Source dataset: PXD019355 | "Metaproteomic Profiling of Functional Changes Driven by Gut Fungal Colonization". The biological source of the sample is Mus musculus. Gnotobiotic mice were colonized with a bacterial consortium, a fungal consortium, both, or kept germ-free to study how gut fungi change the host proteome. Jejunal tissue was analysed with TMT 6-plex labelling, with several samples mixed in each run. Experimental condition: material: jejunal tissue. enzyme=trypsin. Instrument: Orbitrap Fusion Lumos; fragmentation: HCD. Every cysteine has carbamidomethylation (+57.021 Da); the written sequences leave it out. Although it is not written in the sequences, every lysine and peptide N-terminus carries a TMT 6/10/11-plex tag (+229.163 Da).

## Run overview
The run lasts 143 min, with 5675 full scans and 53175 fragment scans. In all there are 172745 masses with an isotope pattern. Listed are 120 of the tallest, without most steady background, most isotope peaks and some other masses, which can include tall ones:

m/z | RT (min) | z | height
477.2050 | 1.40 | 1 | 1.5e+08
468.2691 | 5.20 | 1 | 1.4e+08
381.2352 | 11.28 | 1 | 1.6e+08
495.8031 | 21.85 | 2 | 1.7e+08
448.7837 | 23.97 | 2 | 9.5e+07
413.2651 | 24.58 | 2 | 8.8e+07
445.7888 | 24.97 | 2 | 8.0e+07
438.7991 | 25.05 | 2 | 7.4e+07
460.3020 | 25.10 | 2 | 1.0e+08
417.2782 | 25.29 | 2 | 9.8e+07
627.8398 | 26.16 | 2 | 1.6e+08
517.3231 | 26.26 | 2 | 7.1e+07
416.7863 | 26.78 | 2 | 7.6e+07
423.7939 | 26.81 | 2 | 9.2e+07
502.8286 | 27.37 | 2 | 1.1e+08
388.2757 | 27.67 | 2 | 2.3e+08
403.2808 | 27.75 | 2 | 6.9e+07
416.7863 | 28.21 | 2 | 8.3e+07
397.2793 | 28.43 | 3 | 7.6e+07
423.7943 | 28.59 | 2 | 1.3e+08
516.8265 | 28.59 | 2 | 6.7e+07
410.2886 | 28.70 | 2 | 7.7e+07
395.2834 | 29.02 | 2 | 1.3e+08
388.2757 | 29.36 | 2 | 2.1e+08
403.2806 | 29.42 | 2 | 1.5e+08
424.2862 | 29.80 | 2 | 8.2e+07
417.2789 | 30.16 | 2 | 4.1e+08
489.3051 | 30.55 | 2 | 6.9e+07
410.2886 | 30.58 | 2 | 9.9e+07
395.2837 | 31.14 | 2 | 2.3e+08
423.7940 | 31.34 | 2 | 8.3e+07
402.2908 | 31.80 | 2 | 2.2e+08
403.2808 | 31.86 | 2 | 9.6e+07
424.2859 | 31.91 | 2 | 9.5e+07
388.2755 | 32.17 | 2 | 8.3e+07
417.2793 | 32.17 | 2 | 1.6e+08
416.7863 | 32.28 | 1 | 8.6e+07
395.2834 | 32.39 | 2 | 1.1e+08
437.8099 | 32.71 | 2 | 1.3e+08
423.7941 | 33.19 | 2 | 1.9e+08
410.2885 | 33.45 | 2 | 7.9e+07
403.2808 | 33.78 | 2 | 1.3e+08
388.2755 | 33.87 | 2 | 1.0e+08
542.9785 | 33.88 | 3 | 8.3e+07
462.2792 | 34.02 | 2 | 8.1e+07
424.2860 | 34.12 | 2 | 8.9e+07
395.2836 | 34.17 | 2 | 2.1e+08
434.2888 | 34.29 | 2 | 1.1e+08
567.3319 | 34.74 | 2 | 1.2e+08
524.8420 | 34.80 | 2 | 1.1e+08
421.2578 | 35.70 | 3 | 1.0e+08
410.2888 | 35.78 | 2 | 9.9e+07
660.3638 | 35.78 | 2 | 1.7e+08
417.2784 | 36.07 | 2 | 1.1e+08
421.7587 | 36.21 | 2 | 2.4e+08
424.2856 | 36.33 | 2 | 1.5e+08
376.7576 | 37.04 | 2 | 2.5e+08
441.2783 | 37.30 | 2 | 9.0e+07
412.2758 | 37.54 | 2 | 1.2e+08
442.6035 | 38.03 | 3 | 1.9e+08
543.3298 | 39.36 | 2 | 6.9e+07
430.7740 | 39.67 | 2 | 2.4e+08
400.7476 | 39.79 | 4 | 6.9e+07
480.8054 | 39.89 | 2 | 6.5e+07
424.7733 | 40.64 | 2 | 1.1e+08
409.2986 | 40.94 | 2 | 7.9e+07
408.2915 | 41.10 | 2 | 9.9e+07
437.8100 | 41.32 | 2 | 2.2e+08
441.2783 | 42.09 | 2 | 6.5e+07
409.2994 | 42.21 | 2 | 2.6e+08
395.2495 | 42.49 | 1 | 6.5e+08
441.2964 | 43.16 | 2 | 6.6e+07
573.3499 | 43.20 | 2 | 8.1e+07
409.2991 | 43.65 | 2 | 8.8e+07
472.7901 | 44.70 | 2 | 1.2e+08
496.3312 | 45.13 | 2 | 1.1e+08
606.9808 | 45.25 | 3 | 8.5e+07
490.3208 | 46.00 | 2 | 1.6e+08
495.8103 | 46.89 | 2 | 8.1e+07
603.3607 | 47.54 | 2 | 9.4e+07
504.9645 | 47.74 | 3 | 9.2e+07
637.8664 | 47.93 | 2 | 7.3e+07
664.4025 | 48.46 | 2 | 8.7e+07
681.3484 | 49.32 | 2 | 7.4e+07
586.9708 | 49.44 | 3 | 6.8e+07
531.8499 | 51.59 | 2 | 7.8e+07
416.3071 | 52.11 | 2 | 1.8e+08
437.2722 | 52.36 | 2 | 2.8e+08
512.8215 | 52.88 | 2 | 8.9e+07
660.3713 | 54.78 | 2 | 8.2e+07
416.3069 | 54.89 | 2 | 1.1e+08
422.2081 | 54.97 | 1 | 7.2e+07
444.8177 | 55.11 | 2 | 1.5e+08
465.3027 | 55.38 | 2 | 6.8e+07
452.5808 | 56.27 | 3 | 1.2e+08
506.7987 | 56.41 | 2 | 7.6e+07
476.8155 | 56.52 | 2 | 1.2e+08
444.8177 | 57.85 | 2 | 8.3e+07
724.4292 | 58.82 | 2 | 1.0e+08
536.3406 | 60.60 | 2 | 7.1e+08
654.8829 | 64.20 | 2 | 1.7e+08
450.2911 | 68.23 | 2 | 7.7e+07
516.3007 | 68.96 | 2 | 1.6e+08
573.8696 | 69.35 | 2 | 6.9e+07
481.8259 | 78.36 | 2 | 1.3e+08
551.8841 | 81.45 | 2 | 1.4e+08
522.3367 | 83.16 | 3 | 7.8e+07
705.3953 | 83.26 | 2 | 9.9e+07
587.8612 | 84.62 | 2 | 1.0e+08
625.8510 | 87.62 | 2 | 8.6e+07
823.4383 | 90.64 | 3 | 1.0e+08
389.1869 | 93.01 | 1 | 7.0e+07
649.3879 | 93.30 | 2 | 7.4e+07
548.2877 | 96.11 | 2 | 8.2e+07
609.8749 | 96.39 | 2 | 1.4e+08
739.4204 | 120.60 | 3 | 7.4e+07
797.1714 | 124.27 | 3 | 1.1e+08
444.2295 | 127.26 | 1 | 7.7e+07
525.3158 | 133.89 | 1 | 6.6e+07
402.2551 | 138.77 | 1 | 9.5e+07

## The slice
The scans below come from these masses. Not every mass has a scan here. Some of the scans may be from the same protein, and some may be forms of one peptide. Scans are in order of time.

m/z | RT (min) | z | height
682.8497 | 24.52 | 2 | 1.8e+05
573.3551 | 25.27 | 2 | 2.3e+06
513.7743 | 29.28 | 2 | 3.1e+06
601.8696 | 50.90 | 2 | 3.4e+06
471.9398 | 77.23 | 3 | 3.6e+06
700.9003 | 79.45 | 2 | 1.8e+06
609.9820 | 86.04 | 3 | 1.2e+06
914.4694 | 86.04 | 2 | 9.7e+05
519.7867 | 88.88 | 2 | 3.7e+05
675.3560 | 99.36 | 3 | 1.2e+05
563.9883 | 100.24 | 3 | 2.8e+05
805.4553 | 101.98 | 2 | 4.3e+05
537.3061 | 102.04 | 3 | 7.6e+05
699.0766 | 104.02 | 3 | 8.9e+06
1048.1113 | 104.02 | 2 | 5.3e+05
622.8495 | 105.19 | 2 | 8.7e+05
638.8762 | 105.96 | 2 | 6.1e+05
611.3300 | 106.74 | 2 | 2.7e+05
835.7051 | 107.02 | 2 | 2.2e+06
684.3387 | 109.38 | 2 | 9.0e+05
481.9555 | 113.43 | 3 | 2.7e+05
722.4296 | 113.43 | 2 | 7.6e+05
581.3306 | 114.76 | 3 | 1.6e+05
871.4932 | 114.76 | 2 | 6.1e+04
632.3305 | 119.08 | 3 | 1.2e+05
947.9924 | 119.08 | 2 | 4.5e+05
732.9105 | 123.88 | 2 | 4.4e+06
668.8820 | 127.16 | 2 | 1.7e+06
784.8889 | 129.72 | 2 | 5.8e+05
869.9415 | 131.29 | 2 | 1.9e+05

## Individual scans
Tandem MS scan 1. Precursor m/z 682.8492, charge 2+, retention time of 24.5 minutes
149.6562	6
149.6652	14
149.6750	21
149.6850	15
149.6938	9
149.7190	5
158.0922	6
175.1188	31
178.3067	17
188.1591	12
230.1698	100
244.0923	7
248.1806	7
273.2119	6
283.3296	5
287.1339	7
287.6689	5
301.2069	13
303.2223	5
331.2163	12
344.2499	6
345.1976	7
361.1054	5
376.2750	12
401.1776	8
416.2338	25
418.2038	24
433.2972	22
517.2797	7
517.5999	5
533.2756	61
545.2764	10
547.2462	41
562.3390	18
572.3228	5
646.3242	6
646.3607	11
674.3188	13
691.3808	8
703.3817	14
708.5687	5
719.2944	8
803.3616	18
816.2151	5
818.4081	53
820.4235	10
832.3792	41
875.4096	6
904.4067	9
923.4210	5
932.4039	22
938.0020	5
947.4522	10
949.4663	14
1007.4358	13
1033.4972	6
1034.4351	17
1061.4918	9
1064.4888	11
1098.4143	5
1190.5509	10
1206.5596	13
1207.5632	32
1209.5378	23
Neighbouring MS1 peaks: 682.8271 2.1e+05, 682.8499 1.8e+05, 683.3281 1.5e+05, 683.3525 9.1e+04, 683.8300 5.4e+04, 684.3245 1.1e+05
Possible identities:
  ADEEEEGK, very strong
From: Protein phosphatase 1 regulatory subunit 12A (Ppp1r12a, Q9DBR7)
Labelled peaks:
mz,ion
230.17,tag ion
416.23,b2
433.30,y2
932.40,b6
803.36,b5
562.34,y3
949.47,y6
674.32,b4
301.21,b1
376.28,y1
1064.49,y7
820.42,y5
545.28,b3
904.41,a6
691.38,y4
517.28,a3
646.32,a4
273.21,a1

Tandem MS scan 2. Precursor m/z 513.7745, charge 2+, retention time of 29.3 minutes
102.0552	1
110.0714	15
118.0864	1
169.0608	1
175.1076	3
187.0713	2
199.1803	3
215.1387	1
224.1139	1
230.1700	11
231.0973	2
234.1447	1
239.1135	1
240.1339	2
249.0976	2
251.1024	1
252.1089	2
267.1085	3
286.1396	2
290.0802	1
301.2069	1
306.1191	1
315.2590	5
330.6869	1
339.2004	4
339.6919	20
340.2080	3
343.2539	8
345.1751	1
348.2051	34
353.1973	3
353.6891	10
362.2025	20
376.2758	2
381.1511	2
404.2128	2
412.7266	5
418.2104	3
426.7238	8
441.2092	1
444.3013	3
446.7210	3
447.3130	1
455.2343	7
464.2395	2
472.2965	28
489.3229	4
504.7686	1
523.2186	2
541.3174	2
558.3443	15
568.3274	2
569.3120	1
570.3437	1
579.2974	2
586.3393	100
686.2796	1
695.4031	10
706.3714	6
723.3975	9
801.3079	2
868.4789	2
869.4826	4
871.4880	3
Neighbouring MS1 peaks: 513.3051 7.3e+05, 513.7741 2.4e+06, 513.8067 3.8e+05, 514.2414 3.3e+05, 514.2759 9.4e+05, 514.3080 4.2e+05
Possible identities:
  IENHEGV, very strong
From: Pyruvate kinase PKM (Pkm, P52480) (or a close relative)
Labelled peaks:
mz,ion
586.34,b3
472.30,b2
362.20,b4^2
558.34,a3
110.07,immonium H
230.17,tag ion
353.69,b4-NH3^2
695.40,a4
723.40,b4
343.25,b1
426.72,b5^2
455.23,b6^2
706.37,b4-NH3
315.26,a1
353.20,b4-H2O^2
175.11,y2
267.11,internal HE
444.30,a2
418.21,b5-NH3^2
446.72,b6-NH3^2
381.15,internal ENH
252.11,internal NH
286.14,y3-H2O
187.07,internal EG
568.33,b3-H2O
249.10,internal HE-H2O
441.21,y4
569.31,b3-NH3
224.11,internal NH-CO
504.77,p-H2O^2
169.06,internal EG-H2O
239.11,internal HE-CO
118.09,y1
102.06,immonium E

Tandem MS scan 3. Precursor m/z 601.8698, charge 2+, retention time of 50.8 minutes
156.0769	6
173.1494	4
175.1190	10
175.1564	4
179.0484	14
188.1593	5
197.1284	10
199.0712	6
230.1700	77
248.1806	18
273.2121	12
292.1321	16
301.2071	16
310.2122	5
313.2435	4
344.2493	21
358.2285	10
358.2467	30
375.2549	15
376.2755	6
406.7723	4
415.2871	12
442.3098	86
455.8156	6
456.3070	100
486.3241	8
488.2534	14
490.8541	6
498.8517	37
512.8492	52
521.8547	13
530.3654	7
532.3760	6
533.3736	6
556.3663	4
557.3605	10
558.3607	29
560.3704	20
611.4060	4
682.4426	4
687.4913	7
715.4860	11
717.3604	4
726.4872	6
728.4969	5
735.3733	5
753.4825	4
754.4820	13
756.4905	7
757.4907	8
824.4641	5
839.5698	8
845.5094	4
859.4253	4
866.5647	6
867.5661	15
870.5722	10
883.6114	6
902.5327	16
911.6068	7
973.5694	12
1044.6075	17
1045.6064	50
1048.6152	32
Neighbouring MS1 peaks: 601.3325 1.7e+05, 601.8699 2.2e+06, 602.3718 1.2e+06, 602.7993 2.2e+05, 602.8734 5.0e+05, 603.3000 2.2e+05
Possible identities:
  AGKPVIC, very strong
From: Pyruvate kinase PKM (Pkm, P52480)
Labelled peaks:
mz,ion
456.31,b5^2
230.17,tag ion
512.85,b6^2
902.53,y6
292.13,y2
301.21,b1
488.25,y4
179.05,y1
273.21,a1
715.49,b3
358.23,b2
687.49,a3
911.61,b5
883.61,a5
310.21,internal PVI
406.77,b4^2
845.51,y5
611.41,internal GKPV

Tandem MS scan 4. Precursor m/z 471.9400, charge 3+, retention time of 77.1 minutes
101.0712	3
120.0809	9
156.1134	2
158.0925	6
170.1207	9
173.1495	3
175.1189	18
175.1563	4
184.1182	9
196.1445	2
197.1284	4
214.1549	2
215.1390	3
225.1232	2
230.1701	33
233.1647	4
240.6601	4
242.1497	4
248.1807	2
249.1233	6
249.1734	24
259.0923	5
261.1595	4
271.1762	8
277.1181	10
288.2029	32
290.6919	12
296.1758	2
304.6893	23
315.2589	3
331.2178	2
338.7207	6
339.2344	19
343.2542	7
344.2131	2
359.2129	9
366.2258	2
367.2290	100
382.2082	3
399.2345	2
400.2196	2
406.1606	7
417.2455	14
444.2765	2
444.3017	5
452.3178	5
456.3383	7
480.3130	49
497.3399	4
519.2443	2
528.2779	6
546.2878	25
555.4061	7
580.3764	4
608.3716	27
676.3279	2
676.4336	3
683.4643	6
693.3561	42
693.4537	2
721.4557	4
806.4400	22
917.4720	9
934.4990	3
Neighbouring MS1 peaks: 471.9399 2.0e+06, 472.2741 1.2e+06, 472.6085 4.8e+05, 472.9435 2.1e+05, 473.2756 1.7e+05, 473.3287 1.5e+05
Possible identities:
  HLQLFEELR, very strong
From: Pyruvate kinase PKM (Pkm, P52480)
Labelled peaks:
mz,ion
367.23,b1
480.31,b2
693.36,y5
230.17,tag ion
288.20,y2
608.37,b3
546.29,y4
304.69,b3^2
806.44,y6
339.23,a1
175.12,y1
417.25,y3
277.12,internal FE
184.12,b1^2
120.08,immonium F
917.47,y7-NH3
271.18,y2-NH3
406.16,internal FEE
158.09,y1-NH3
249.12,internal FE-CO
528.28,y4-H2O
452.32,a2
259.09,internal EE
580.38,a3
721.46,b4
233.16,internal LF-CO
261.16,internal LF
242.15,internal LQ
240.66,b2^2
934.50,y7
101.07,immonium Q
296.18,b3-NH3^2
400.22,y3-NH3
676.33,y5-NH3
519.24,internal LFEE
399.23,y3-H2O
214.15,internal LQ-CO

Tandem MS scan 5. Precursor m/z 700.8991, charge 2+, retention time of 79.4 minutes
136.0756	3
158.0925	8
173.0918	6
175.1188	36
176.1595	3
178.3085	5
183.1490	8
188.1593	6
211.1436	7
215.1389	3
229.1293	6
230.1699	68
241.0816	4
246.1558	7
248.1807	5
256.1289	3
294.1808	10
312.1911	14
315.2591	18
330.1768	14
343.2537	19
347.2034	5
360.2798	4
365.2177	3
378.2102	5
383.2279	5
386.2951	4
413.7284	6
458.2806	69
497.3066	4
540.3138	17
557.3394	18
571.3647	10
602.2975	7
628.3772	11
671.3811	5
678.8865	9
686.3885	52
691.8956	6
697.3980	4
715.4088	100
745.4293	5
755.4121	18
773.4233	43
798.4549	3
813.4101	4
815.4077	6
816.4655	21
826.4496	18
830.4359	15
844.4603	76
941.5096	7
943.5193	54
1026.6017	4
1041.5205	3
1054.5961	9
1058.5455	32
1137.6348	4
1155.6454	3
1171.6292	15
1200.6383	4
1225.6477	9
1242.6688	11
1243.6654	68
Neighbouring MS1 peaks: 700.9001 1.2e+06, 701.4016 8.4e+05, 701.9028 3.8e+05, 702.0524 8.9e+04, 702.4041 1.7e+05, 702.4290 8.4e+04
Possible identities:
  LDIDSAPITAR, very strong
From: Pyruvate kinase PKM (Pkm, P52480)
Labelled peaks:
mz,ion
715.41,y7
844.46,b6
458.28,b2
230.17,tag ion
943.52,y9
686.39,b4
773.42,b5
175.12,y1
1058.55,y10
816.47,a6
343.25,b1
826.45,b6-H2O
315.26,a1
557.34,y5
755.41,b5-H2O
540.31,y5-NH3
830.44,y8
312.19,internal PIT
330.18,y3-NH3
628.38,y6
294.18,internal PIT-H2O
571.36,b3
1054.60,b8
183.15,internal PI-CO
158.09,y1-NH3
211.14,internal PI
941.51,b7
246.16,y2
229.13,y2-NH3
173.09,internal TA
691.90,p-H2O^2
347.20,y3
383.23,internal APIT
745.43,a5
1026.60,a8
697.40,y7-H2O
1137.63,b9-H2O
813.41,y8-NH3
1041.52,y10-NH3
256.13,internal SAP
1155.65,b9
215.14,internal IT

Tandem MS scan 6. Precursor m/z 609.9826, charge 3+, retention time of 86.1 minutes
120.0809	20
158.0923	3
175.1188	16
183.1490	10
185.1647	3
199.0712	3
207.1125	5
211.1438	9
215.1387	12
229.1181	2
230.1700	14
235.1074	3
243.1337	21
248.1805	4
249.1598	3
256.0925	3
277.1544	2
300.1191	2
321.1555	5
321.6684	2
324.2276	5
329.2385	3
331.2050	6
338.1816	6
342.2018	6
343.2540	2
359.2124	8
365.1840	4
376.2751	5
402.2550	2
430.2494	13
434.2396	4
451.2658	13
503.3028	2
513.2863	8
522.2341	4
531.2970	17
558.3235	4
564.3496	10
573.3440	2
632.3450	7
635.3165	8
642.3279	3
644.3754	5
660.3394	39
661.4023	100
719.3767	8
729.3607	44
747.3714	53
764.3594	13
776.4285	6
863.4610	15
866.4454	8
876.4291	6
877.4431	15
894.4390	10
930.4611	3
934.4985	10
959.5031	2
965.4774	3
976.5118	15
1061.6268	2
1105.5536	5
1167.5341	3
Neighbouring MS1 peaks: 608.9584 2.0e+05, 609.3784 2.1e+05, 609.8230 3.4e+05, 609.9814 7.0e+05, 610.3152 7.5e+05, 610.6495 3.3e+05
Possible identities:
  EATESFASDPILYR, very strong
From: Pyruvate kinase PKM (Pkm, P52480)
Labelled peaks:
mz,ion
661.40,y5
747.37,b5
729.36,b5-H2O
660.34,b4
120.08,immonium F
531.30,b3
175.12,y1
863.46,y7
230.17,tag ion
430.25,b2
451.27,y3
934.50,y8
564.35,y4
183.15,internal PI-CO
894.44,b6
211.14,internal PI
719.38,a5
359.21,b1
866.45,a6
513.29,b3-H2O
632.35,a4
331.21,y5^2
876.43,b6-H2O
776.43,y6
338.18,y2
324.23,internal PIL
207.11,internal SF-CO
644.38,y5-NH3
321.16,y2-NH3
434.24,y3-NH3
642.33,b4-H2O
1167.53,b9
235.11,internal SF
249.16,internal LY-CO
158.09,y1-NH3
965.48,b7
300.12,internal SDP
402.26,a2
503.30,a3
277.15,internal LY

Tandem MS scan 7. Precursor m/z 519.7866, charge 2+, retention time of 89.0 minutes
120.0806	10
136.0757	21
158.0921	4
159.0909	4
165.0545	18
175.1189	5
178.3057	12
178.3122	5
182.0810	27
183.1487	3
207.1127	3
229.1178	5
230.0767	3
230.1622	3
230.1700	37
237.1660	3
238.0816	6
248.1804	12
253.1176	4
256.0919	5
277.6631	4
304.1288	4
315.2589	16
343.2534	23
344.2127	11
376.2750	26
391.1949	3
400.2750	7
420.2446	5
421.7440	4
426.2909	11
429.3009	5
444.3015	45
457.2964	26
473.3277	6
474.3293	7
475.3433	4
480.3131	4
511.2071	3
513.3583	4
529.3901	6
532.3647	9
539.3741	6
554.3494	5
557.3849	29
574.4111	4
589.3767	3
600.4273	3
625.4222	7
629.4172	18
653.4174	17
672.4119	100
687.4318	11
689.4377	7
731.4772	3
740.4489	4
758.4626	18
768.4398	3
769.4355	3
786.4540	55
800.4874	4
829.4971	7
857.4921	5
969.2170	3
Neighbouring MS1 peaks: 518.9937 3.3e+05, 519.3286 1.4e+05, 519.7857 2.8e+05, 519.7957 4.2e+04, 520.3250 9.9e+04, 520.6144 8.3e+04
Possible identities:
  ITLDNAY, very strong
From: Pyruvate kinase PKM (Pkm, P52480)
Labelled peaks:
mz,ion
672.41,b4
786.45,b5
444.30,b2
230.17,tag ion
557.38,b3
182.08,y1
343.25,b1
136.08,immonium Y
758.46,a5
315.26,a1
426.29,b2-H2O
829.50,a6
539.37,b3-H2O
529.39,a3
857.49,b6
229.12,internal LD
253.12,y2
230.08,internal DN
769.44,b5-NH3
768.44,b5-H2O

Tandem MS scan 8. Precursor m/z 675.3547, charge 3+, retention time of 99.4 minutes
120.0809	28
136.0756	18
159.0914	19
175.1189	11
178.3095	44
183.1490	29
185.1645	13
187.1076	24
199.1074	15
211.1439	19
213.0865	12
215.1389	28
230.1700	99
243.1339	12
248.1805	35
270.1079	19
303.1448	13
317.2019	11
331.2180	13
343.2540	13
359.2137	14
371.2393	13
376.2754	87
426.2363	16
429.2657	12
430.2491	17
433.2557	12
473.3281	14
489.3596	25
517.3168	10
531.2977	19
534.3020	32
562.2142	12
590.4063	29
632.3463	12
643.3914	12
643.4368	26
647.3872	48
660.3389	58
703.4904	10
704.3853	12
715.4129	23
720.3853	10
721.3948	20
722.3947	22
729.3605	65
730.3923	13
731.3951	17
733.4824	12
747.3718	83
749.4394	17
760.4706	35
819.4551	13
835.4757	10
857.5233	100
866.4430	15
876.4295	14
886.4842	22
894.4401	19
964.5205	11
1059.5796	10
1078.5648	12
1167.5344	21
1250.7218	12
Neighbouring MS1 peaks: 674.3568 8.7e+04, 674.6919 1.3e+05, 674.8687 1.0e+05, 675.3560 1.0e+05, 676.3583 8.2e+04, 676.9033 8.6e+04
Relative to scan 6, this peptide measures about 196.12 Da heavier. The peaks in common include that scan's b1, b2, b3, b4, b5, b6 and b9. Shifted by that mass: that scan's y1 to 371.24 (y3 here), y2 to 534.30 (y4 here), y3 to 647.39 (y5 here), y4 to 760.47 (y6 here), y5 to 857.52 (y7 here).
Possible identities:
  EATESFASDPILYRPV, very strong
From: Pyruvate kinase PKM (Pkm, P52480)
Labelled peaks:
mz,ion
857.52,y7
230.17,tag ion
747.37,b5
729.36,b5-H2O
660.34,b4
647.39,y5
760.47,y6
534.30,y4
183.15,internal PI-CO
120.08,immonium F
215.14,y2
1167.53,b9
894.44,b6
211.14,internal PI
531.30,b3
136.08,immonium Y
430.25,b2
866.44,a6
876.43,b6-H2O
359.21,b1
331.22,a1
371.24,y3
433.26,internal LYR
213.09,internal DP
632.35,a4
643.39,internal PILYR
429.27,y7^2
1059.58,y9

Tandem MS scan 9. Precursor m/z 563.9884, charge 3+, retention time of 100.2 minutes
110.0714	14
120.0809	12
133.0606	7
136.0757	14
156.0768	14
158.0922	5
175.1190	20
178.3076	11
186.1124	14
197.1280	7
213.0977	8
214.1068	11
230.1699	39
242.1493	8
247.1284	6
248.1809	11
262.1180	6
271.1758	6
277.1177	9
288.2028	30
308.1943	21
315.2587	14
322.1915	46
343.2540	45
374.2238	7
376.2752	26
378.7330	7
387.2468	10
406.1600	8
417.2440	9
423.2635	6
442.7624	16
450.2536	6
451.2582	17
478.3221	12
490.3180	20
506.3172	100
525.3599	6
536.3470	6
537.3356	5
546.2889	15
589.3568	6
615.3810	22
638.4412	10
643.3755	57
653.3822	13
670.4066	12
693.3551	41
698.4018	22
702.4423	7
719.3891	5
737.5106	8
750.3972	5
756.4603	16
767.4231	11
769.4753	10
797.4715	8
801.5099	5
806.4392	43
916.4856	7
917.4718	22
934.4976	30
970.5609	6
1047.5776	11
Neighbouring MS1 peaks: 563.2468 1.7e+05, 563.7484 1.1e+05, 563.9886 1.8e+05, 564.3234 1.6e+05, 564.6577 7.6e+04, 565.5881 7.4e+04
Compared with scan 4, this peptide measures about 276.15 Da heavier. The peaks in common include scan 4's y1, y2, y3, y4, y5, y6 and y7. Moved by the same mass, divided by the ion's charge: scan 4's b1 to 643.38 (b3 here), b1^2 to 322.19 (b3^2 here), b2 to 756.46 (b4 here), b2^2 to 378.73 (b4^2 here), b3^2 to 442.76 (b5^2 here).
Possible identities:
  IYHLQLFEELR, very strong
From: Pyruvate kinase PKM (Pkm, P52480)
Labelled peaks:
mz,ion
506.32,b2
643.38,b3
322.19,b3^2
343.25,b1
806.44,y6
693.36,y5
230.17,tag ion
288.20,y2
934.50,y7
917.47,y7-NH3
615.38,a3
175.12,y1
756.46,b4
442.76,b5^2
546.29,y4
315.26,a1
110.07,immonium H
136.08,immonium Y
478.32,a2
120.08,immonium F
1047.58,y8
277.12,internal FE
417.24,y3
406.16,internal FEE
242.15,internal LQ
916.49,y7-H2O
378.73,b4^2
271.18,y2-NH3
158.09,y1-NH3

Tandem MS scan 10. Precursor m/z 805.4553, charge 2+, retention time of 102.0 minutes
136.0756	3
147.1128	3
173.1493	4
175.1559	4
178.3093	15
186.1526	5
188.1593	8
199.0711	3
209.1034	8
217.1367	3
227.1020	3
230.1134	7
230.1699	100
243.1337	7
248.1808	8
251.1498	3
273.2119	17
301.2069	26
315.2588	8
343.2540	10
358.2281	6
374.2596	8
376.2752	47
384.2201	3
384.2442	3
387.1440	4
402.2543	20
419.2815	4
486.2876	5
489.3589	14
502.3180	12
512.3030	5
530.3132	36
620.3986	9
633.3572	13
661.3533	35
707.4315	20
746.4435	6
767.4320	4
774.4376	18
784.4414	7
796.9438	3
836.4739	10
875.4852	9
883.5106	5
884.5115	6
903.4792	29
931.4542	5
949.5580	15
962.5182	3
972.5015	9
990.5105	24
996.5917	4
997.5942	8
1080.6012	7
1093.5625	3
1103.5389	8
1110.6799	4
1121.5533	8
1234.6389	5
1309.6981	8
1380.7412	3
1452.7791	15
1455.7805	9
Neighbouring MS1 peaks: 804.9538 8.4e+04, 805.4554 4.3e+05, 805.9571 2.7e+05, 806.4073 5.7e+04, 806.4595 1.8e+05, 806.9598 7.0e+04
Possible identities:
  ATQMLESMIK, very strong
From: Pyruvate kinase PKM (Pkm, P52480)
Labelled peaks:
mz,ion
230.17,tag ion
376.28,y1
530.31,b3
661.35,b4
903.48,b6
301.21,b1
990.51,b7
707.43,y4
402.25,b2
774.44,b5
273.21,a1
949.56,y6
489.36,y2
633.36,a4
502.32,a3
836.47,y5
620.40,y3
972.50,b7-H2O
875.49,a6
374.26,a2
1103.54,b8-H2O
1121.55,b8
1309.70,y9
230.11,internal TQ
1080.60,y7
243.13,internal LE
746.44,a5
1234.64,b9
512.30,b3-H2O
962.52,a7
384.24,b2-H2O
796.94,p-NH3^2
1093.56,a8

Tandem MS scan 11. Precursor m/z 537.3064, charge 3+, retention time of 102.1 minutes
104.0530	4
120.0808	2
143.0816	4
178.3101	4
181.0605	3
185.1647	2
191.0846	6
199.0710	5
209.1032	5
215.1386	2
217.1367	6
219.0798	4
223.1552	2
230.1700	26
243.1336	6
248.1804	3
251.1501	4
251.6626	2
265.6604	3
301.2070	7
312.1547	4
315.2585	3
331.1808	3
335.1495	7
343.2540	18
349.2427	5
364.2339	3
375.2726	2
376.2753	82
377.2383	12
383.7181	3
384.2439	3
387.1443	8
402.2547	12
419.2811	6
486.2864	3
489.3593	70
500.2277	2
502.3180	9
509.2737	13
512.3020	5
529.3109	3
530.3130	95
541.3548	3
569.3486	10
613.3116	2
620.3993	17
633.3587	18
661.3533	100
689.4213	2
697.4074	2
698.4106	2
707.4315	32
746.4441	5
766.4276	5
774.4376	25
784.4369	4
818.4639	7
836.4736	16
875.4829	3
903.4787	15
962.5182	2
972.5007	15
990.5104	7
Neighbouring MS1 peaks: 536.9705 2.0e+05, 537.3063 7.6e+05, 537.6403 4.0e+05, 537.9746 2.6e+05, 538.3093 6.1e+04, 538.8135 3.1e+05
Same neutral mass as scan 10, in a different charge state and at about the same time. The peaks in common include that scan's b5, b6, b7, y1, y2, y3, y4 and y5.
Possible identities:
  ATQMLESMIK, very strong
From: Pyruvate kinase PKM (Pkm, P52480)
Labelled peaks:
mz,ion
661.35,b4
530.31,b3
376.28,y1
489.36,y2
707.43,y4
230.17,tag ion
774.44,b5
633.36,a4
620.40,y3
836.47,y5
972.50,b7-H2O
903.48,b6
402.25,b2
502.32,a3
818.46,y5-H2O
990.51,b7
301.21,b1
191.08,internal SM-CO
243.13,internal LE
512.30,b3-H2O
746.44,a5
219.08,internal SM
104.05,immonium M
384.24,b2-H2O
875.48,a6
215.14,internal LE-CO
962.52,a7
689.42,y4-H2O

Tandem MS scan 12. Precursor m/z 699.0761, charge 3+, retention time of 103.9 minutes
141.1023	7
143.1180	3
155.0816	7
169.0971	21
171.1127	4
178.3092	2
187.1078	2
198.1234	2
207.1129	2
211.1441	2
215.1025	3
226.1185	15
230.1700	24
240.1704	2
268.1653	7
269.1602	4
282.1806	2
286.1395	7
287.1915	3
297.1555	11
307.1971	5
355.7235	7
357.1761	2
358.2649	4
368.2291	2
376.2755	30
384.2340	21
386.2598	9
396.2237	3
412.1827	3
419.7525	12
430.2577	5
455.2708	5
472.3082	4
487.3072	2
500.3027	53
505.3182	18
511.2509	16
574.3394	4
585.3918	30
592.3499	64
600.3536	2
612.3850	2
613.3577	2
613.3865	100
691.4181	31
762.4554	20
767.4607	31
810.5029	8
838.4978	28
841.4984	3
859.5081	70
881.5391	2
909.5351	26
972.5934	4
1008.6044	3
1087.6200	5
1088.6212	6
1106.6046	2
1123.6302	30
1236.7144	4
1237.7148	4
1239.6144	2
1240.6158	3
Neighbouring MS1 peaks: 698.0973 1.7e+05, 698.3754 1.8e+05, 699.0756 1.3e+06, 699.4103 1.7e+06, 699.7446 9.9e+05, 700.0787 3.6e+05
Possible identities:
  GVNLPGAAVDLPAVSEK, very strong
From: Pyruvate kinase PKM (Pkm, P52480)
Labelled peaks:
mz,ion
613.39,b4
859.51,y6
592.35,y3
500.30,b3
767.46,b6
691.42,y4
1123.63,b10
376.28,y1
585.39,a4
838.50,b7
909.54,b8
230.17,tag ion
169.10,internal PA
762.46,y5
505.32,y2
511.25,internal PGAAVD
226.12,internal PGA
297.16,internal PGAA
386.26,b2
810.50,a7
155.08,internal PG
141.10,internal PA-CO
268.17,internal LPG
286.14,internal AVD
1088.62,y8 13C
430.26,y6^2
1087.62,y8
1237.71,b11 13C
472.31,a3
171.11,internal AV
358.26,a2
1236.71,b11
972.59,y7
574.34,y3-H2O
287.19,b1
1008.60,b9
143.12,internal AV-CO
841.50,y6-H2O
396.22,internal PGAAV
215.10,internal VD
1106.60,b10-NH3
881.54,a8
487.31,y2-H2O
357.18,internal AAVD
211.14,internal LP
187.11,internal VS
282.18,internal LPA

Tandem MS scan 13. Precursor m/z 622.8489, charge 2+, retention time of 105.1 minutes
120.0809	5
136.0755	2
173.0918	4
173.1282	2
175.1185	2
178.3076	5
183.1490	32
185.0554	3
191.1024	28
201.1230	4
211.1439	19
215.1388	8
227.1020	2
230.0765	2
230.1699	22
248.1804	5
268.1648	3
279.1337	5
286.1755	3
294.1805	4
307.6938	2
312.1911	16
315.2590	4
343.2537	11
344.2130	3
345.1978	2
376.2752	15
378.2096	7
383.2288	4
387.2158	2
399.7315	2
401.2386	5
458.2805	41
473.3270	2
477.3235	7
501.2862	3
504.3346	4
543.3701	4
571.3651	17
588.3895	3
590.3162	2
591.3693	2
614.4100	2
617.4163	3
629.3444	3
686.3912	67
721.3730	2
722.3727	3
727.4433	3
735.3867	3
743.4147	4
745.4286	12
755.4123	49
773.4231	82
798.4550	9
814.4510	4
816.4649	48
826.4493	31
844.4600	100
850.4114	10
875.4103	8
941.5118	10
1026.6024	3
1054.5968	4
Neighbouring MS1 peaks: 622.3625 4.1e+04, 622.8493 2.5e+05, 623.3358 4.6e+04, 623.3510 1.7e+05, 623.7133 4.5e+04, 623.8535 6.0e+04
Compared with scan 5, this peptide measures about 156.10 Da lighter. Shared peaks include scan 5's b1, b2, b3, b4, b5, b6, b7 and b8. Moved by the same mass: scan 5's y3 to 191.10 (y2 here), y5 to 401.24 (y4 here).
Possible identities:
  LDIDSAPITA, very strong
From: Pyruvate kinase PKM (Pkm, P52480)
Labelled peaks:
mz,ion
844.46,b6
773.42,b5
686.39,b4
755.41,b5-H2O
816.46,a6
458.28,b2
183.15,internal PI-CO
826.45,b6-H2O
191.10,y2
230.17,tag ion
211.14,internal PI
571.37,b3
312.19,internal PIT
745.43,a5
343.25,b1
941.51,b7
215.14,internal IT
401.24,y4
383.23,y4-H2O
315.26,a1
1054.60,b8
543.37,a3
294.18,internal PIT-H2O
173.09,y2-H2O
286.18,y3-H2O
1026.60,a8

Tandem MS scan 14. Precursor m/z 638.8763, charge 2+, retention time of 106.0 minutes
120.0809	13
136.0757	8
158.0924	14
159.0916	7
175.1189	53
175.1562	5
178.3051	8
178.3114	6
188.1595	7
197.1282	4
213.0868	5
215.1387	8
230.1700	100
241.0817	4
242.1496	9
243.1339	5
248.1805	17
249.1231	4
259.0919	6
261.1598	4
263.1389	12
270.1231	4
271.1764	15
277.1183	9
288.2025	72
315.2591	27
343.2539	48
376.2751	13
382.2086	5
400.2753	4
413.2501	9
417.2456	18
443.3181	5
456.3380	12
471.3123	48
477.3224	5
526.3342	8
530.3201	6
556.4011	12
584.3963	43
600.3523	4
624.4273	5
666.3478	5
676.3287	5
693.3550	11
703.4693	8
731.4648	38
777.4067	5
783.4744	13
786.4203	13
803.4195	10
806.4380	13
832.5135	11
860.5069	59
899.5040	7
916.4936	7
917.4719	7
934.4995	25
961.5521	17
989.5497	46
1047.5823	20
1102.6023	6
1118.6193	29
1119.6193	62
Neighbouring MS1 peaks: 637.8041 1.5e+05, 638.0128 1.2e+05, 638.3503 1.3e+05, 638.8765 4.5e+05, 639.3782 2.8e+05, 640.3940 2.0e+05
Against scan 4, the neutral mass is about 137.06 Da lighter. Shared peaks include that scan's y1, y2, y3, y5, y6 and y7. Shifted by that mass: scan 4's b2 to 343.25 (b1 here), b3 to 471.31 (b2 here), b4 to 584.40 (b3 here).
Possible identities:
  LQLFEELR, very strong
From: Pyruvate kinase PKM (Pkm, P52480)
Labelled peaks:
mz,ion
230.17,tag ion
288.20,y2
860.51,b5
175.12,y1
471.31,b2
343.25,b1
989.55,b6
584.40,b3
731.46,b4
315.26,a1
934.50,y7
417.25,y3
961.55,a6
271.18,y2-NH3
158.09,y1-NH3
120.08,immonium F
806.44,y6
556.40,a3
693.36,y5
832.51,a5
242.15,internal QL
277.12,internal FE
703.47,a4
215.14,internal EL-CO
917.47,y7-NH3
916.49,y7-H2O
259.09,internal EE
243.13,internal EL
443.32,a2
676.33,y5-NH3
261.16,internal LF
241.08,internal EE-H2O
249.12,internal FE-CO

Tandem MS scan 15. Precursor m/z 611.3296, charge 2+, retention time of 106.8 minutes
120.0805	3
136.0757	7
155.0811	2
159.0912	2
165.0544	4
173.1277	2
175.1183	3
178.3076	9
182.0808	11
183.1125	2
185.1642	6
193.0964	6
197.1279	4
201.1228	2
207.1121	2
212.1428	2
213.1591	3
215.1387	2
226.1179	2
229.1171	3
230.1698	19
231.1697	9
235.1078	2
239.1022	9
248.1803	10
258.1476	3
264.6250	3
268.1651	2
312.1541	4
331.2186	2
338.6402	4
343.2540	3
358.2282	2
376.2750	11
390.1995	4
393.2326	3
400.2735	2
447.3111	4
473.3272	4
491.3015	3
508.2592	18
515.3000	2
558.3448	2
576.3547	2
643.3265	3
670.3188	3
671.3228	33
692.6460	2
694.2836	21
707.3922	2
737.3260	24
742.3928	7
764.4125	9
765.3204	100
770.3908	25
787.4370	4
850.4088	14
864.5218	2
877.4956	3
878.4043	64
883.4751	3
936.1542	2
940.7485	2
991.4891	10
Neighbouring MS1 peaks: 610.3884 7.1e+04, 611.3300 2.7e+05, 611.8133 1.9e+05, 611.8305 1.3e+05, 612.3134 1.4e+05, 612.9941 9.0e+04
Possible identities:
  CCSGAIIVL, strong
From: Pyruvate kinase PKM (Pkm, P52480)
Labelled peaks:
mz,ion
765.32,b5
878.40,b6
737.33,a5
694.28,b4
230.17,tag ion
850.41,a6
991.49,b7
231.17,y2
390.20,b1
213.16,y2-H2O

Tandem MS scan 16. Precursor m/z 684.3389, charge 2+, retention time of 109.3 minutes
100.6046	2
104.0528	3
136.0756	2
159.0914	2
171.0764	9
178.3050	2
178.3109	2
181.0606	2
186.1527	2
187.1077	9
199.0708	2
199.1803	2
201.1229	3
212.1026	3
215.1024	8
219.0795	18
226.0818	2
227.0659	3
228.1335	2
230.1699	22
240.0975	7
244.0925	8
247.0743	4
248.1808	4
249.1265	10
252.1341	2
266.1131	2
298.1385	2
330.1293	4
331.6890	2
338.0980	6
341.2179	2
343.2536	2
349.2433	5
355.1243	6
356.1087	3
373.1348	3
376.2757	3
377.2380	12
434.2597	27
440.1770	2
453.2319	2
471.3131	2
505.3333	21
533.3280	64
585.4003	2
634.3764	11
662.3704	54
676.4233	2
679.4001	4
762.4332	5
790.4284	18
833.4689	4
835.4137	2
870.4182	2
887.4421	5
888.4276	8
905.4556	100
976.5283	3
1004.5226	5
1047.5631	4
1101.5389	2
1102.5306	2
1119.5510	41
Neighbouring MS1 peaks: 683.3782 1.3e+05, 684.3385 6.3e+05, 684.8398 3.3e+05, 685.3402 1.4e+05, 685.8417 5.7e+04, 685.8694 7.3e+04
Possible identities:
  FGVEQDVDMV, very strong
From: Pyruvate kinase PKM (Pkm, P52480)
Labelled peaks:
mz,ion
905.46,b6
533.33,b3
662.37,b4
1119.55,b8
434.26,b2
230.17,tag ion
505.33,a3
219.08,internal DM-CO
790.43,b5
377.24,b1
634.38,a4
249.13,y2
187.11,internal DV-CO
215.10,internal DV
244.09,internal QD
888.43,b6-NH3
355.12,internal EQD-H2O
1004.52,b7
349.24,a1
762.43,a5
887.44,b6-H2O
247.07,internal DM
330.13,internal DVD
104.05,immonium M
976.53,a7
373.13,internal EQD
1102.53,b8-NH3
1101.54,b8-H2O

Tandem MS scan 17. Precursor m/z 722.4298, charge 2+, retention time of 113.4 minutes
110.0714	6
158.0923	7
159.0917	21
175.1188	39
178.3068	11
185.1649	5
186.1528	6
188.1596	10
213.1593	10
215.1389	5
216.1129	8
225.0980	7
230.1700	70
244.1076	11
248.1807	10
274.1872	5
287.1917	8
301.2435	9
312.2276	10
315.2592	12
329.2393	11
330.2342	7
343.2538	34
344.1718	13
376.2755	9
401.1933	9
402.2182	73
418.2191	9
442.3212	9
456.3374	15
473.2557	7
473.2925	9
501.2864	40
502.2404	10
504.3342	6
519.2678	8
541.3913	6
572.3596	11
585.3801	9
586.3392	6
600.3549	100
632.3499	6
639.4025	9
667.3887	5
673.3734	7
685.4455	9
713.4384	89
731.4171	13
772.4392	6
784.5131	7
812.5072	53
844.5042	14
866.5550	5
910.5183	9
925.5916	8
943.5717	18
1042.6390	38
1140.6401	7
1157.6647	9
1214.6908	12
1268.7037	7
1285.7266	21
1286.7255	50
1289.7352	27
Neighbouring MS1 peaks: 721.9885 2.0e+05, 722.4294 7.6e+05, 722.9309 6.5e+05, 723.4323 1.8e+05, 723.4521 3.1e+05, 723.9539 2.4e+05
Possible identities:
  GDVVIVLTGWR, very strong
From: Pyruvate kinase PKM (Pkm, P52480)
Labelled peaks:
mz,ion
600.35,b4
713.44,b5
402.22,b2
230.17,tag ion
812.51,b6
501.29,b3
175.12,y1
1042.64,y9
159.09,immonium W
943.57,y8
844.50,y7
344.17,y2-NH3
731.42,y6
572.36,a4
244.11,internal GW
502.24,y4-NH3
213.16,internal VI
312.23,internal VVI
685.45,a5
473.29,a3
1157.66,y10
401.19,y3-NH3
418.22,y3
925.59,b7
287.19,b1
519.27,y4
216.11,internal GW-CO
158.09,y1-NH3
1140.64,y10-NH3
784.51,a6
632.35,y5
185.16,internal VI-CO
215.14,internal LT

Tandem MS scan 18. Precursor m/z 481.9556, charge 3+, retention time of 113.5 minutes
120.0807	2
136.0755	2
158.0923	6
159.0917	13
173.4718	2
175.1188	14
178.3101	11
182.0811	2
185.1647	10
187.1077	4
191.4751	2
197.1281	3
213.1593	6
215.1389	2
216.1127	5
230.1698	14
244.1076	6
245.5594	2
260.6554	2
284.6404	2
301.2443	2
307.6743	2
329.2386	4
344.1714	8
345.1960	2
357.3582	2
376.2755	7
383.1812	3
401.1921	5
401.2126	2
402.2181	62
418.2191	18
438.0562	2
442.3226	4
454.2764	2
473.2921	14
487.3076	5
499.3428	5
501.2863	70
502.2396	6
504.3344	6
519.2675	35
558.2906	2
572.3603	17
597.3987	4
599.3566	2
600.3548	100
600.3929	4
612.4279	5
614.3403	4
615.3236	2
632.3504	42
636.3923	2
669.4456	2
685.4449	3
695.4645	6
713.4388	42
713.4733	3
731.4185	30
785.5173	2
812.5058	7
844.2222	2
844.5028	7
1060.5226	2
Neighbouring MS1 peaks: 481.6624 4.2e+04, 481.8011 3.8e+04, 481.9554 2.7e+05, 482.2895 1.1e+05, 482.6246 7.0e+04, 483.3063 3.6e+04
Same neutral mass as scan 17, in a different charge state and at about the same time. Recurring here: that scan's b5, b6, y1, y3, y4, y5, y6 and y7.
Possible identities:
  GDVVIVLTGWR, very strong
From: Pyruvate kinase PKM (Pkm, P52480)
Labelled peaks:
mz,ion
600.35,b4
501.29,b3
402.22,b2
632.35,y5
713.44,b5
519.27,y4
731.42,y6
418.22,y3
572.36,a4
230.17,tag ion
175.12,y1
473.29,a3
159.09,immonium W
185.16,internal VI-CO
344.17,y2-NH3
812.51,b6
844.50,y7
244.11,internal GW
502.24,y4-NH3
213.16,internal VI
158.09,y1-NH3
401.19,y3-NH3
216.11,internal GW-CO
614.34,y5-H2O
685.44,a5
197.13,internal LT-H2O
215.14,internal LT
615.32,y5-NH3
307.67,y5-H2O^2

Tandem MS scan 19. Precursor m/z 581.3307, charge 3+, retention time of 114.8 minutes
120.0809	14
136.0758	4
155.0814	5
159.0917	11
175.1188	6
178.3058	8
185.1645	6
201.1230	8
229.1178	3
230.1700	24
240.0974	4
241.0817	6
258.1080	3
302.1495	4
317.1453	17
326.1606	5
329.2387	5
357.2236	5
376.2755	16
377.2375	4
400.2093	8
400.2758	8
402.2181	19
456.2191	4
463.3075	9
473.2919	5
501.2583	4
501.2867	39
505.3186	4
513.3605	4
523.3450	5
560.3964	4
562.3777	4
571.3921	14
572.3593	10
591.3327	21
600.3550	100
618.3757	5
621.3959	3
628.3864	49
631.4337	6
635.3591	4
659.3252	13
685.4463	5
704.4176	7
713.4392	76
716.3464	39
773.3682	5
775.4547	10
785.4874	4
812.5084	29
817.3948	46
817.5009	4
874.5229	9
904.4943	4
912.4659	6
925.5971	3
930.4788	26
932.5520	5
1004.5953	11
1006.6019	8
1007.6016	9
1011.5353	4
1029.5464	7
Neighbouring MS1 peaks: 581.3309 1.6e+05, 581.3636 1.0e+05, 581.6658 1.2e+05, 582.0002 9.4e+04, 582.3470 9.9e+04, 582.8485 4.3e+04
Relative to scan 17, this peptide measures about 298.13 Da heavier. Shared peaks include that scan's b2, b3, b4, b5, b6 and b7. Moved by the same mass: that scan's y3 to 716.35 (y7 here), y4 to 817.39 (y8 here), y5 to 930.48 (y9 here), y6 to 1029.55 (y10 here).
Possible identities:
  GDVVIVLTGWRPGSG, very strong
From: Pyruvate kinase PKM (Pkm, P52480)
Labelled peaks:
mz,ion
600.36,b4
713.44,b5
817.39,y8
716.35,y7
501.29,b3
812.51,b6
930.48,y9
230.17,tag ion
402.22,b2
317.15,y4
659.33,y6
159.09,immonium W
572.36,a4
400.21,internal GWR
1029.55,y10
704.42,b11-H2O^2
912.47,y9-H2O
473.29,a3
155.08,internal PG
685.45,a5
456.22,y5-NH3
1011.54,y10-H2O
501.26,internal TGWR
925.60,b7

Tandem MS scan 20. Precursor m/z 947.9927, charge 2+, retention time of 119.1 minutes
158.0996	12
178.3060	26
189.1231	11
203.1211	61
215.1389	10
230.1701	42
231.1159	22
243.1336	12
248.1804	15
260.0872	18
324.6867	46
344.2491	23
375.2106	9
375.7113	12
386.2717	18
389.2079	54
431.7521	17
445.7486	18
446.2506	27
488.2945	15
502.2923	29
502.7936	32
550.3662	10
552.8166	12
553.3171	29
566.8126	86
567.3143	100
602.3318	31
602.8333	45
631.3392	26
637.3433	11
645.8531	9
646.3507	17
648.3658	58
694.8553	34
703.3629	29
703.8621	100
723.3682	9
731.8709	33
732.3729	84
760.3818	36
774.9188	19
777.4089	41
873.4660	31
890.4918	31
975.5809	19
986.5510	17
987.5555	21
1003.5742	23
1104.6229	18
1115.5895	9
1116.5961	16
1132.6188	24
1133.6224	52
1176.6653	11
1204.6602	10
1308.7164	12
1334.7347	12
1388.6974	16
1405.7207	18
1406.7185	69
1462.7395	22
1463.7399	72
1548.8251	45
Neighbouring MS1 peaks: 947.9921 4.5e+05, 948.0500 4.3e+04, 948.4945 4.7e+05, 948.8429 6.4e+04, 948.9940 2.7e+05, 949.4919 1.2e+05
Possible identities:
  RFDEILEASDGIMVA, very strong
From: Pyruvate kinase PKM (Pkm, P52480)
Labelled peaks:
mz,ion
567.31,b7^2 13C
566.81,b7^2
648.37,b3
602.83,b8^2 13C
230.17,tag ion
777.41,b4
760.38,b4-NH3
731.87,b11^2
602.33,b8^2
890.49,b5
873.47,b5-NH3
703.36,b10^2
631.34,b3-NH3
1132.62,b7
1003.57,b6
1462.74,b11
975.58,a6
1104.62,a7
1405.72,b10
260.09,internal SDG
386.27,b1
986.55,b6-NH3
1388.70,b10-NH3
189.12,y2
1115.59,b7-NH3
645.85,b9^2

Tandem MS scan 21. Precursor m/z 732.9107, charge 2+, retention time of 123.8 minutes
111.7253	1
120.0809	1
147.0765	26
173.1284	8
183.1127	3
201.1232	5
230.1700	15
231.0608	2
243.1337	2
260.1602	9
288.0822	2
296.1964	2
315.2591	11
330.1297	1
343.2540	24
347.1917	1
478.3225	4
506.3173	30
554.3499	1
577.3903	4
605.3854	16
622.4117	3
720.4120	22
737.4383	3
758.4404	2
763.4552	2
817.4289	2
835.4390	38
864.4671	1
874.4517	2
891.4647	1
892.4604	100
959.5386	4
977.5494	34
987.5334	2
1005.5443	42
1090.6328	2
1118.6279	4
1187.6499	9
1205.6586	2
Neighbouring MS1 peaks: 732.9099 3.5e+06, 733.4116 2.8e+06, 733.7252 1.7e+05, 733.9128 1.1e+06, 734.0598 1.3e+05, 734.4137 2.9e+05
Possible identities:
  IYVDDGLISLQ, very strong
From: Pyruvate kinase PKM (Pkm, P52480)
Labelled peaks:
mz,ion
892.46,b6
1005.54,b7
835.44,b5
977.55,a7
506.32,b2
147.08,y1
343.25,b1
720.41,b4
605.39,b3
230.17,tag ion
315.26,a1
1187.65,b9-H2O
260.16,y2
173.13,internal IS-CO
201.12,internal IS
478.32,a2
577.39,a3
1118.63,b8
183.11,internal IS-H2O
817.43,b5-H2O
987.53,b7-H2O
231.06,internal DD
874.45,b6-H2O
288.08,internal DDG
1205.66,b9
243.13,y2-NH3
1090.63,a8
864.47,a6
330.13,internal VDD
347.19,y3

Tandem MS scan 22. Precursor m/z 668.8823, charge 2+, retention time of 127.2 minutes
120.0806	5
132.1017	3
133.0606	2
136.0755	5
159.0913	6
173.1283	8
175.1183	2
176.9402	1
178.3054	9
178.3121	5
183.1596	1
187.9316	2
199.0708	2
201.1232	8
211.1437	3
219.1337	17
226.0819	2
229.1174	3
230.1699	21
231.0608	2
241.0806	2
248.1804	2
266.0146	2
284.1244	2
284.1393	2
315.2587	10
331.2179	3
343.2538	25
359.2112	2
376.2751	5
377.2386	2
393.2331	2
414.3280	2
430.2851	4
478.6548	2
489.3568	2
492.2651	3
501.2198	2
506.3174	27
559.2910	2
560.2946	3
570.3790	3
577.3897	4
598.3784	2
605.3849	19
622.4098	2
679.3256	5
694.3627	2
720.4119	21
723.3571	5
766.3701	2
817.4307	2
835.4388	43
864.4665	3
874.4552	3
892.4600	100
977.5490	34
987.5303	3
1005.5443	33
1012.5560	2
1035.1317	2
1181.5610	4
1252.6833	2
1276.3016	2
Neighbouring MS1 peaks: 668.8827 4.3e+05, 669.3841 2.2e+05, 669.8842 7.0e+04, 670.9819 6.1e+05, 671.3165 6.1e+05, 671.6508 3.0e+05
Against scan 21, the neutral mass is about 128.06 Da lighter. Recurring here: that scan's b1, b2, b3, b4, b5, b6 and b7. Shifted by that mass: scan 21's y2 to 132.10 (y1 here), y3 to 219.13 (y2 here).
Possible identities:
  IYVDDGLISL, very strong
From: Pyruvate kinase PKM (Pkm, P52480)
Labelled peaks:
mz,ion
892.46,b6
835.44,b5
977.55,a7
1005.54,b7
506.32,b2
343.25,b1
720.41,b4
230.17,tag ion
605.38,b3
219.13,y2
315.26,a1
201.12,y2-H2O
136.08,immonium Y
577.39,a3
132.10,y1
874.46,b6-H2O
987.53,b7-H2O
864.47,a6
817.43,b5-H2O
231.06,internal DD

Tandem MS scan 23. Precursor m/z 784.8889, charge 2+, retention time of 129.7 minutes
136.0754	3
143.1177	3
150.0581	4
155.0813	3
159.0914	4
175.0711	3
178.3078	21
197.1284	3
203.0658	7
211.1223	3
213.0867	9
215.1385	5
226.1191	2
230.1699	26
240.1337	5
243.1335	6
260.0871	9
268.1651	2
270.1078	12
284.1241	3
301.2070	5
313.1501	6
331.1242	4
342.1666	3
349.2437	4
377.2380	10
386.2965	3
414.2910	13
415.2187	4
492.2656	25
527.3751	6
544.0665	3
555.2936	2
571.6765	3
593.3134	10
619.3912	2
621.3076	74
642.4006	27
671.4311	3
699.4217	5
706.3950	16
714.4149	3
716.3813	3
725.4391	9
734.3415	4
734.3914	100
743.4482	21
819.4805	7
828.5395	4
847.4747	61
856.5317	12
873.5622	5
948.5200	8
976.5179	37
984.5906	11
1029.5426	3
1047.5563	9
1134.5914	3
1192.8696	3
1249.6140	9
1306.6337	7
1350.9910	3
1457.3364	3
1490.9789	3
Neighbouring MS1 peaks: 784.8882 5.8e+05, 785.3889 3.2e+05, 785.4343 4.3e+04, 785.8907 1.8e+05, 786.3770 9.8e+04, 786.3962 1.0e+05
Possible identities:
  FDEILEASDGIM, very strong
From: Pyruvate kinase PKM (Pkm, P52480)
Labelled peaks:
mz,ion
734.39,b4
621.31,b3
847.47,b5
976.52,b6
230.17,tag ion
492.27,b2
706.40,a4
593.31,a3
377.24,b1
1249.61,b9
260.09,internal SDG
1047.56,b7
948.52,a6
1306.63,b10
819.48,a5
203.07,internal SD
243.13,internal EI
215.14,internal EI-CO
349.24,a1
150.06,y1
331.12,internal ASDG
1029.54,b7-H2O
716.38,b4-H2O
175.07,internal SD-CO
1134.59,b8

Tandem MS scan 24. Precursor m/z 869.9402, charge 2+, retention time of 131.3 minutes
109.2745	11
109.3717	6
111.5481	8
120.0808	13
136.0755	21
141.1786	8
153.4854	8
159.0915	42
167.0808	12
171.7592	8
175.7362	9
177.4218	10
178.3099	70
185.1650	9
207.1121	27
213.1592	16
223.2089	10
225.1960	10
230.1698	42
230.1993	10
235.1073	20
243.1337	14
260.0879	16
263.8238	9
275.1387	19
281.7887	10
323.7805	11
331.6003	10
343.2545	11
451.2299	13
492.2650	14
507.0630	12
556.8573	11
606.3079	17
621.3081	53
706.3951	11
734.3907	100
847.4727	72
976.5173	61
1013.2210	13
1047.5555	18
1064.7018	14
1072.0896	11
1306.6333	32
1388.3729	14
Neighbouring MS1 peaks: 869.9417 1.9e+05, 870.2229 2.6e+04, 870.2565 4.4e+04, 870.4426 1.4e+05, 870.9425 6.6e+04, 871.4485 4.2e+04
Compared with scan 20, the neutral mass is about 156.11 Da lighter. Moved by the same mass: that scan's b3 to 492.27 (b2 here), b4 to 621.31 (b3 here), b5 to 734.39 (b4 here), b6 to 847.47 (b5 here), b7 to 976.52 (b6 here).
Possible identities:
  FDEILEASDGIMVA, very strong
From: Pyruvate kinase PKM (Pkm, P52480)
Labelled peaks:
mz,ion
734.39,b4
847.47,b5
976.52,b6
621.31,b3
230.17,tag ion
1306.63,b10
1047.56,b7
260.09,internal SDG
492.27,b2
120.08,immonium F
706.40,a4

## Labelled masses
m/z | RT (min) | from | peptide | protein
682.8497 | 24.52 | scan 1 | ADEEEEGK | Ppp1r12a
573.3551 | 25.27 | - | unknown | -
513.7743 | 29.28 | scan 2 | IENHEGV | Pkm (or a close relative)
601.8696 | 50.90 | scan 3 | AGKPVIC | Pkm
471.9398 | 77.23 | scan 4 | HLQLFEELR | Pkm
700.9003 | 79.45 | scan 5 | LDIDSAPITAR | Pkm
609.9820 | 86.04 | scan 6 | EATESFASDPILYR | Pkm
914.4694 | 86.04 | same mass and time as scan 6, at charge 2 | EATESFASDPILYR | Pkm
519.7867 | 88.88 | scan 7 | ITLDNAY | Pkm
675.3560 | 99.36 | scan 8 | EATESFASDPILYRPV | Pkm
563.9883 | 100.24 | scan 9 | IYHLQLFEELR | Pkm
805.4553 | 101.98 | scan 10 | ATQMLESMIK | Pkm
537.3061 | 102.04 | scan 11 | ATQMLESMIK | Pkm
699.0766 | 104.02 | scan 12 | GVNLPGAAVDLPAVSEK | Pkm
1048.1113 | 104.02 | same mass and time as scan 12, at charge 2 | GVNLPGAAVDLPAVSEK | Pkm
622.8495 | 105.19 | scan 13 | LDIDSAPITA | Pkm
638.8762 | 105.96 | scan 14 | LQLFEELR | Pkm
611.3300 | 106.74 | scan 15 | CCSGAIIVL | Pkm
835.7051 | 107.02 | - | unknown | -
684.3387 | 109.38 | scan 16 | FGVEQDVDMV | Pkm
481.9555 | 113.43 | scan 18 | GDVVIVLTGWR | Pkm
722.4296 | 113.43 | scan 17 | GDVVIVLTGWR | Pkm
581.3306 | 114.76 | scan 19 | GDVVIVLTGWRPGSG | Pkm
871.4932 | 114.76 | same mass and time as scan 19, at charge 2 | GDVVIVLTGWRPGSG | Pkm
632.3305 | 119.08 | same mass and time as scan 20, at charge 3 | RFDEILEASDGIMVA | Pkm
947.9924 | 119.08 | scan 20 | RFDEILEASDGIMVA | Pkm
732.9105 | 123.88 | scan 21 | IYVDDGLISLQ | Pkm
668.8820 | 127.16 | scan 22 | IYVDDGLISL | Pkm
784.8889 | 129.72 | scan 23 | FDEILEASDGIM | Pkm
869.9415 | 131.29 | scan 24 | FDEILEASDGIMVA | Pkm

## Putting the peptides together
- Scans 2, 3, 4, 5, 6, 7, 8, 9, 10, 11, 12, 13, 14, 15, 16, 17, 18, 19, 20, 21, 22, 23 and 24: 21 peptides of Pyruvate kinase PKM (Pkm, P52480). These scans cover residues 33-43, 93-108, 142-148, 174-184, 208-224, 231-240, 271-277, 279-293, 320-336, 389-399, 423-431 and 506-520 of its 531 residues. 1 of the peptides could also come from a close relative.